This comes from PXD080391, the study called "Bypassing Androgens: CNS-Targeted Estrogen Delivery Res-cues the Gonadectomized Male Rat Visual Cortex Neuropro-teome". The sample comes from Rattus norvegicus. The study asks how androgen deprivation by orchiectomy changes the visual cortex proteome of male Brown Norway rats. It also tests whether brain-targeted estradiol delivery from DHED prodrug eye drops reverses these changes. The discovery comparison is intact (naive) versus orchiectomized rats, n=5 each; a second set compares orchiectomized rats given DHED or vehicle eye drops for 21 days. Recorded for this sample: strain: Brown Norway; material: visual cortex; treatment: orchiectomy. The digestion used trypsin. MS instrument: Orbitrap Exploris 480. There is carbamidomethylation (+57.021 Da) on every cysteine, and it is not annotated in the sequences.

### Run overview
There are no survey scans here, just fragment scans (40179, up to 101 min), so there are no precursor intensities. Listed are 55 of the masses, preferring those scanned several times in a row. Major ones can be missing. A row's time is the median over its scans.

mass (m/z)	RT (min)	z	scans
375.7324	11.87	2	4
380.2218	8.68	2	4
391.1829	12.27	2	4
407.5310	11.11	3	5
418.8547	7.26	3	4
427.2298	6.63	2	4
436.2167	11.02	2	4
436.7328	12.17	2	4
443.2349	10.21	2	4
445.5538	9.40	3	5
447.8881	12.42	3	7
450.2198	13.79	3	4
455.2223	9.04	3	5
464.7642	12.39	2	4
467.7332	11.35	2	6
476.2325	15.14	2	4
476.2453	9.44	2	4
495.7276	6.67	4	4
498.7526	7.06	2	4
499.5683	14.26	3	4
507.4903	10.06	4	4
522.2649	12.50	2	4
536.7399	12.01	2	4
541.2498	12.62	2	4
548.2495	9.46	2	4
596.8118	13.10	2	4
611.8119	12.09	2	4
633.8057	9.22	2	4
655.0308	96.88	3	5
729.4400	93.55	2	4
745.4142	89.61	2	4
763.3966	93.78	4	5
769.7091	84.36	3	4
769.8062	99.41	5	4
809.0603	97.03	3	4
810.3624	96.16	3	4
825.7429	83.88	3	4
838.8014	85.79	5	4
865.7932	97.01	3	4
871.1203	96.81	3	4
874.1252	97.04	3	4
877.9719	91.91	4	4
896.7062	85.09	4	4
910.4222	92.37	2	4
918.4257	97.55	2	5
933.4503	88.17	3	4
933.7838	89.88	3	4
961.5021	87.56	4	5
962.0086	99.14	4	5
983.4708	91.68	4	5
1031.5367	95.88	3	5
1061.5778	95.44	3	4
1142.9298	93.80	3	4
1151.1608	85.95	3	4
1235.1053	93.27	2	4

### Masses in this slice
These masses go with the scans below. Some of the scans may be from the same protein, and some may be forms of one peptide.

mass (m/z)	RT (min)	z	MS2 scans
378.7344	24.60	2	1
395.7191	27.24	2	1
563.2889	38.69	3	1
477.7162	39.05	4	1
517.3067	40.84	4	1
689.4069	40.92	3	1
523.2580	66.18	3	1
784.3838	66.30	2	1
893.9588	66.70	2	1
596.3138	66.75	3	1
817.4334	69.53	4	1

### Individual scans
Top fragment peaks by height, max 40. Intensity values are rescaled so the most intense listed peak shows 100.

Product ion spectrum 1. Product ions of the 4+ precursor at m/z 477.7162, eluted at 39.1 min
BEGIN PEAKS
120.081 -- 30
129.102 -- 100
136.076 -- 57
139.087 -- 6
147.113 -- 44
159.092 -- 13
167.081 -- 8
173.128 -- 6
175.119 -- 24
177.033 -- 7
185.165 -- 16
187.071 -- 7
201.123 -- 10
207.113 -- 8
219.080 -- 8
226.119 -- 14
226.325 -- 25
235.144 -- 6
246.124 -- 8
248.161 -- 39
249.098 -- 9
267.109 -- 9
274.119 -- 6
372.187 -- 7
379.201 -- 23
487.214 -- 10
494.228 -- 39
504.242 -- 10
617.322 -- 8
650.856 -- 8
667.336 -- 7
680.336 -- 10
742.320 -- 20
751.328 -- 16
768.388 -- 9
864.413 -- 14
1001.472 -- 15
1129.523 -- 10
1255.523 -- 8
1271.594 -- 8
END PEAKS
Interpreted peaks:
m/z 147.11: y1+
m/z 248.16: y2+
m/z 379.20: y3+
m/z 494.23: y4+
m/z 751.33: y7+
m/z 864.41: y8+
m/z 1001.47: y9+
m/z 372.19: b3+
m/z 487.21: b4+
m/z 129.10: y1-H2O+
m/z 226.12: b2-NH3+
m/z 1255.52: b10-NH3+
m/z 187.07: int DA
m/z 249.10: int EH-H2O
m/z 267.11: int EH
m/z 136.08: Y immonium
Leading candidate: NKEDQYEHLDAADMTK
Probability: 99%
Source protein: Heat shock 70 kDa protein 4 (Hspa4, O88600)

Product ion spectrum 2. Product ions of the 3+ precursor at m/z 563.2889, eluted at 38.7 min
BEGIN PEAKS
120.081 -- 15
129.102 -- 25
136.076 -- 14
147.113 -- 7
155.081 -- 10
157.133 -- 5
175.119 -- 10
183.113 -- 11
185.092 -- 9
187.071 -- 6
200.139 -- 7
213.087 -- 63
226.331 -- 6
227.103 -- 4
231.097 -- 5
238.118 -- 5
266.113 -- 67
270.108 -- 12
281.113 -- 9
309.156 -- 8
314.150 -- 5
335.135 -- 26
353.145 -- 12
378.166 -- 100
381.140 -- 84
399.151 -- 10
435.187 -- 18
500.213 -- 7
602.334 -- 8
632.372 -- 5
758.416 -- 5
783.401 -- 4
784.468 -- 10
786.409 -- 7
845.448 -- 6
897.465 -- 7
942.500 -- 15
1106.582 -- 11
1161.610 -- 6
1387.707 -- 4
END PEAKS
Interpreted peaks:
m/z 175.12: y1+
m/z 632.37: y5+
m/z 1161.61: y10+
m/z 1387.71: y12+
m/z 200.14: y3-NH3++
m/z 155.08: b2-H2O+
Leading candidate: ATQPETAEEVTDLKR
Probability: 90%
Source protein: Shootin-1 (Shtn1, A0MZ67)

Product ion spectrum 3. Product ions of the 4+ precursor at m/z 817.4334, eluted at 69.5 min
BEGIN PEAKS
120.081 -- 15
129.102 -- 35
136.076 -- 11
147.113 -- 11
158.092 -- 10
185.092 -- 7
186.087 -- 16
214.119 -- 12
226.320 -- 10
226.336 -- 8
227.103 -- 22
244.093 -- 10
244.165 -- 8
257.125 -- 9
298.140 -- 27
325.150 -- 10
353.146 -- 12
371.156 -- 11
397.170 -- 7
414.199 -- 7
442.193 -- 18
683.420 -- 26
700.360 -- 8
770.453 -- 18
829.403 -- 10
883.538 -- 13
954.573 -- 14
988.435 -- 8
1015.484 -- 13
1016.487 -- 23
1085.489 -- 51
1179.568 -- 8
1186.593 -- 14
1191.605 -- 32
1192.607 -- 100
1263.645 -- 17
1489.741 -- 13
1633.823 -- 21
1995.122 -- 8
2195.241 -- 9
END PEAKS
Interpreted peaks:
m/z 988.44: y8+
m/z 1085.49: y9+
m/z 158.09: y1-NH3+
m/z 442.19: y7-H2O++
m/z 120.08: F immonium
m/z 136.08: Y immonium
Leading candidate: LKETAESVLKKPVVDCVVSVPSFYTDAER
Probability: 60%
Source protein: Heat shock 70 kDa protein 4 (Hspa4, O88600), if the peptide is right
Apparently also in the isolation window: NAATVDELKASIGNIALSPSPVRK/3 at m/z 817.79, with y1+ 147.11, b2+ 186.09, b3+ 257.13, y6+ 683.42, y7+ 770.45, y8+ 883.54, y9+ 954.57, y19+ 1995.12, y21+ 2195.24

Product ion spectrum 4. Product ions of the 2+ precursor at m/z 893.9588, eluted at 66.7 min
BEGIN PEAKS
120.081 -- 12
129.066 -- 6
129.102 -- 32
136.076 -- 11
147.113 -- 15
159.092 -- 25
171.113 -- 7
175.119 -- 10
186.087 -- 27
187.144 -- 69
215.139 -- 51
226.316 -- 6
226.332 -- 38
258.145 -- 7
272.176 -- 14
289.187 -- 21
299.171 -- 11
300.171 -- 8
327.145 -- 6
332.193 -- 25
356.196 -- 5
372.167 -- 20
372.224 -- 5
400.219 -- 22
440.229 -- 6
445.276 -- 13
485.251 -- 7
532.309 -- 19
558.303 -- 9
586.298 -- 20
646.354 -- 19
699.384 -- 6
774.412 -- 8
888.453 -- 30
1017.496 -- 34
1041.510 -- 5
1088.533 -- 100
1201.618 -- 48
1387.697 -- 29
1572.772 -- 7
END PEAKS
Interpreted peaks:
m/z 147.11: y1+
m/z 332.19: y3+
m/z 445.28: y4+
m/z 532.31: y5+
m/z 646.35: y6+
m/z 774.41: y7+
m/z 888.45: y8+
m/z 1017.50: y9+
m/z 1088.53: y10+
m/z 1201.62: y11+
m/z 1387.70: y12+
m/z 1572.77: y14+
m/z 215.14: b2+
m/z 400.22: b4+
m/z 586.30: b5+
m/z 699.38: b6+
m/z 129.10: y1-H2O+
m/z 258.15: y2-NH3+
m/z 187.14: a2+
m/z 372.22: a4+
m/z 558.30: a5+
m/z 171.11: int LG
m/z 186.09: int GQ
m/z 272.18: int WI-CO
m/z 299.17: int LGQ
m/z 300.17: int WI
m/z 372.17: int GQW
m/z 485.25: int LGQW
m/z 159.09: W immonium
Leading candidate: TLGQWIAENQNSLGQK
Probability: 99%
Source protein: Mannose-6-phosphate isomerase (Mpi, Q68FX1)

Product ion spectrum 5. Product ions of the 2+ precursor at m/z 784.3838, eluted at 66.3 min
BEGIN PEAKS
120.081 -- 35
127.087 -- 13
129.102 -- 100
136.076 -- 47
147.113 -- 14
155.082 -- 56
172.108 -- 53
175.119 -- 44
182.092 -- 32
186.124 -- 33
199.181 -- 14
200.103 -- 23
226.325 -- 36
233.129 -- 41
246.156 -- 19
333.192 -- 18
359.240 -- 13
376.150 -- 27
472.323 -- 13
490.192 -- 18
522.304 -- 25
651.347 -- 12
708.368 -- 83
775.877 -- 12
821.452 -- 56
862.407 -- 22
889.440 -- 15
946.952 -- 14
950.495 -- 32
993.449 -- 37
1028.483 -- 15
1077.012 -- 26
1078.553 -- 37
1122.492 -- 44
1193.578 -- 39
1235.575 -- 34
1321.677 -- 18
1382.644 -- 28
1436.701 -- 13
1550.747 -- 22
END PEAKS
Interpreted peaks:
m/z 175.12: y1+
m/z 246.16: y2+
m/z 359.24: y3+
m/z 472.32: y4+
m/z 862.41: y7+
m/z 993.45: y8+
m/z 1122.49: y9+
m/z 1235.58: y10+
m/z 1382.64: y11+
m/z 186.12: b2+
m/z 333.19: b3+
m/z 775.88: prec-NH3++
m/z 120.08: F immonium
Leading candidate: GKFLEMCDDLLAR
Probability: 99%
Source protein: Heat shock 70 kDa protein 4 (Hspa4, O88600)

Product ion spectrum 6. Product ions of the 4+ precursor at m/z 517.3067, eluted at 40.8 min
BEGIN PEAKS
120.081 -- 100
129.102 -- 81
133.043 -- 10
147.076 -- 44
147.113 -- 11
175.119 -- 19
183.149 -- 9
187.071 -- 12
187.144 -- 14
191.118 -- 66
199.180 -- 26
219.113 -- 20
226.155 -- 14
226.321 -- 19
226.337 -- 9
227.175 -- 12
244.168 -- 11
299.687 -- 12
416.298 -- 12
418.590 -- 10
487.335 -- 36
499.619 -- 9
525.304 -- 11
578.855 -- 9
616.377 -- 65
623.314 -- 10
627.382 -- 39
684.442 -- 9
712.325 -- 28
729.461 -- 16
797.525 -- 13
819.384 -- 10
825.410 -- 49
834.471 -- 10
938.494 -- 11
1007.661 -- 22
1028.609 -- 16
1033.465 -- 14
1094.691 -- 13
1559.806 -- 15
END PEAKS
Interpreted peaks:
m/z 147.11: y1+
m/z 244.17: y2+
m/z 684.44: y6+
m/z 797.53: y7+
m/z 1007.66: y9+
m/z 1094.69: y10+
m/z 129.10: y1-H2O+
m/z 226.16: y2-H2O+
m/z 133.04: C(cam) immonium
Leading candidate: IKELTNICSPIISKPKPK
Probability: 90%
Source protein: Heat shock 70 kDa protein 4 (Hspa4, O88600)

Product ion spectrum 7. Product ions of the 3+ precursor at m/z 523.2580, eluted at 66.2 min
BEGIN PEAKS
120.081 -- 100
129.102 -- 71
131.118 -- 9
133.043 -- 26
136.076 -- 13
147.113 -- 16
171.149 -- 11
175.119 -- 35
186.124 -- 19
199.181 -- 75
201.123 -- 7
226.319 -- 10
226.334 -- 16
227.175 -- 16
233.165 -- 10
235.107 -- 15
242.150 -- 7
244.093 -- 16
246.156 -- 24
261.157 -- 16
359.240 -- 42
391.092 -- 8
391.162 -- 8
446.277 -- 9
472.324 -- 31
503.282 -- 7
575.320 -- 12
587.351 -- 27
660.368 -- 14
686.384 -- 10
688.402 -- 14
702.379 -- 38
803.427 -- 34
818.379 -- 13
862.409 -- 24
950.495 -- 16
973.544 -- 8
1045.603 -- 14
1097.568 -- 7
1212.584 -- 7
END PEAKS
The same neutral mass as scan 5, at another charge and at about the same time. The peaks in common include scan 5's b2+, y1+, y2+, y3+, y4+ and y7+.
Interpreted peaks:
m/z 175.12: y1+
m/z 246.16: y2+
m/z 359.24: y3+
m/z 472.32: y4+
m/z 587.35: y5+
m/z 702.38: y6+
m/z 862.41: y7+
m/z 186.12: b2+
m/z 446.28: b4+
m/z 575.32: b5+
m/z 199.18: int LL-CO
m/z 227.18: int LL
m/z 391.09: int CDD
m/z 120.08: F immonium
m/z 133.04: C(cam) immonium
Leading candidate: GKFLEMCDDLLAR
Probability: 99%
Source protein: Heat shock 70 kDa protein 4 (Hspa4, O88600)

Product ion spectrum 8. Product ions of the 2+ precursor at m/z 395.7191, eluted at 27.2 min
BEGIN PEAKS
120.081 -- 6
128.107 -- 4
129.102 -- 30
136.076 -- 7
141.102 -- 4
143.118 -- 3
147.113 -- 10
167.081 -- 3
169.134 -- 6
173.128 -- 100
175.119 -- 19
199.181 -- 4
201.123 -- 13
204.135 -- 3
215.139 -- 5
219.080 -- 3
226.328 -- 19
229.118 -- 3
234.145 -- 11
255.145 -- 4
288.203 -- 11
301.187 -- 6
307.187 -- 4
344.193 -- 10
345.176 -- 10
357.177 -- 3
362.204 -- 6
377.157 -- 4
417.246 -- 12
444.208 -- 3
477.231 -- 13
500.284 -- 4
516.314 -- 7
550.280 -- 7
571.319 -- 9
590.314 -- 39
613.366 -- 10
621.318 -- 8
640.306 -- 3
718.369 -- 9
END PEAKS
Interpreted peaks:
m/z 147.11: y1+
m/z 234.15: y2+
m/z 362.20: y3+
m/z 477.23: y4+
m/z 590.31: y5+
m/z 201.12: b2+
m/z 129.10: y1-H2O+
m/z 344.19: y3-H2O+
m/z 345.18: y3-NH3+
m/z 173.13: a2+
m/z 229.12: int LD
m/z 357.18: int LDQ
m/z 444.21: int LDQS
Leading candidate: SILDQSK
Probability: 99%
Source protein: Heat shock 70 kDa protein 4 (Hspa4, O88600)

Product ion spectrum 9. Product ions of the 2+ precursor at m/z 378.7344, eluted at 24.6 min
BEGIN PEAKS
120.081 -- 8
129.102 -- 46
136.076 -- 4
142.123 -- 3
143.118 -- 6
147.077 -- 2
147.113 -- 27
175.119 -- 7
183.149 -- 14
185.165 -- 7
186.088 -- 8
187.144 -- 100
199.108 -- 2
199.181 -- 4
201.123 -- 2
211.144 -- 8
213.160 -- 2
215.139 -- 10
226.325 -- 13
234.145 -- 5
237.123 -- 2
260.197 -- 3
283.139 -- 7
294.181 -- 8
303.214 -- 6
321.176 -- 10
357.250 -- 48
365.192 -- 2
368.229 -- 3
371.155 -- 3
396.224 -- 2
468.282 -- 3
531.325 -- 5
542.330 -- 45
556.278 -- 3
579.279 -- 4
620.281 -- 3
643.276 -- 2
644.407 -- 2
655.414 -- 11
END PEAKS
Interpreted peaks:
m/z 147.11: y1+
m/z 260.20: y2+
m/z 357.25: y3+
m/z 542.33: y5+
m/z 655.41: y6+
m/z 215.14: b2+
m/z 129.10: y1-H2O+
m/z 468.28: y4-NH3+
m/z 187.14: a2+
m/z 183.15: int PI-CO
m/z 186.09: int GQ
m/z 211.14: int PI
m/z 283.14: int GQP
m/z 396.22: int LGQP
Leading candidate: TLGQPIK
Probability: 99%
Source protein: Heat shock 70 kDa protein 4 (Hspa4, O88600)

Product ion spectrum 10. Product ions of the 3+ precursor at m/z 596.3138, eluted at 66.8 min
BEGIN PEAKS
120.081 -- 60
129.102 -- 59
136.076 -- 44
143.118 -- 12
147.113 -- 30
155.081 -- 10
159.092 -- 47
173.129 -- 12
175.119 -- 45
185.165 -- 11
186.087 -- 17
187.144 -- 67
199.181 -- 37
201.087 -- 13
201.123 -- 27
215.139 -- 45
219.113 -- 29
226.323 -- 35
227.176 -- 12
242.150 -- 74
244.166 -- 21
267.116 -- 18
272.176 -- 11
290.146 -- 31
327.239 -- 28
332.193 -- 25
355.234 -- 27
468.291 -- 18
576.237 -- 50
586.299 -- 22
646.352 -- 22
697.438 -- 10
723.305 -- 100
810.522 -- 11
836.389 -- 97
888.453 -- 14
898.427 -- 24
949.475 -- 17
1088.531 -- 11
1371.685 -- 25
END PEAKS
Same neutral mass as scan 4, in a different charge state and at about the same time. Shared peaks include scan 4's b2+, b5+, y1+, y3+, y6+, y8+ and y10+.
Interpreted peaks:
m/z 147.11: y1+
m/z 332.19: y3+
m/z 646.35: y6+
m/z 888.45: y8+
m/z 1088.53: y10+
m/z 215.14: b2+
m/z 586.30: b5+
m/z 129.10: y1-H2O+
m/z 187.14: a2+
m/z 244.17: a3+
m/z 159.09: W immonium
Leading candidate: TLGQWIAENQNSLGQK
Probability: 85%
Source protein: Mannose-6-phosphate isomerase (Mpi, Q68FX1)

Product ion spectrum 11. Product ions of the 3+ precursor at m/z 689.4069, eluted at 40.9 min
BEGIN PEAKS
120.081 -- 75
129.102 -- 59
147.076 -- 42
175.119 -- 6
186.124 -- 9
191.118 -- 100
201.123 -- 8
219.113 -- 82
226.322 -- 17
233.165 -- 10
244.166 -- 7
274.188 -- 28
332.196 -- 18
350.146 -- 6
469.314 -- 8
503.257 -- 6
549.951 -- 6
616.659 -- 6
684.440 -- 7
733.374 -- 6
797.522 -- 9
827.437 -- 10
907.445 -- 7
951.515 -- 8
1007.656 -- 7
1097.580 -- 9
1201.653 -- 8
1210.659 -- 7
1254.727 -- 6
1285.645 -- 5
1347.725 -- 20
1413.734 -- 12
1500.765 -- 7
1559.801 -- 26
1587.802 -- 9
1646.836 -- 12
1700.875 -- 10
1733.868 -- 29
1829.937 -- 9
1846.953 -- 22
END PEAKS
The same neutral mass as scan 6, in a different charge state and at about the same time. Recurring here: scan 6's y2+, y6+, y7+ and y9+.
Interpreted peaks:
m/z 244.17: y2+
m/z 469.31: y4+
m/z 684.44: y6+
m/z 797.52: y7+
m/z 1007.66: y9+
m/z 1254.73: y11+
m/z 129.10: y1-H2O+
Leading candidate: IKELTNICSPIISKPKPK
Probability: 90%
Source protein: Heat shock 70 kDa protein 4 (Hspa4, O88600)
Apparently also in the isolation window: AFLSSPDHLNRPINGNGKQ/3 at m/z 689.02, with y1+ 147.08, b2+ 219.11, b3+ 332.20, y5+ 503.26, y8+ 827.44, y10+ 1097.58, y11+ 1210.66, y12+ 1347.73, y14+ 1559.80, y15+ 1646.84, b16+ 1733.87, y17+ 1846.95

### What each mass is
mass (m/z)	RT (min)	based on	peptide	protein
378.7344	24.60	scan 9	TLGQPIK	Hspa4
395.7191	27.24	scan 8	SILDQSK	Hspa4
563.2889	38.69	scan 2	ATQPETAEEVTDLKR	Shtn1
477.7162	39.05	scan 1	NKEDQYEHLDAADMTK	Hspa4
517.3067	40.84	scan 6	IKELTNICSPIISKPKPK	Hspa4
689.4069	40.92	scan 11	IKELTNICSPIISKPKPK	Hspa4
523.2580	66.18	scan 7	GKFLEMCDDLLAR	Hspa4
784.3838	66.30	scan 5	GKFLEMCDDLLAR	Hspa4
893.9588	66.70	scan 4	TLGQWIAENQNSLGQK	Mpi
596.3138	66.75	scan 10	TLGQWIAENQNSLGQK	Mpi
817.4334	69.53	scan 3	LKETAESVLKKPVVDCVVSVPSFYTDAER (uncertain)	Hspa4, if the peptide is right

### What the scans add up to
- Scans 1, 5, 6, 7, 8, 9 and 11: 5 peptides of Heat shock 70 kDa protein 4 (Hspa4, O88600). These scans cover residues 304-316, 323-329, 680-686, 718-733 and 772-789 of its 840 residues. Scan 3 may belong here too.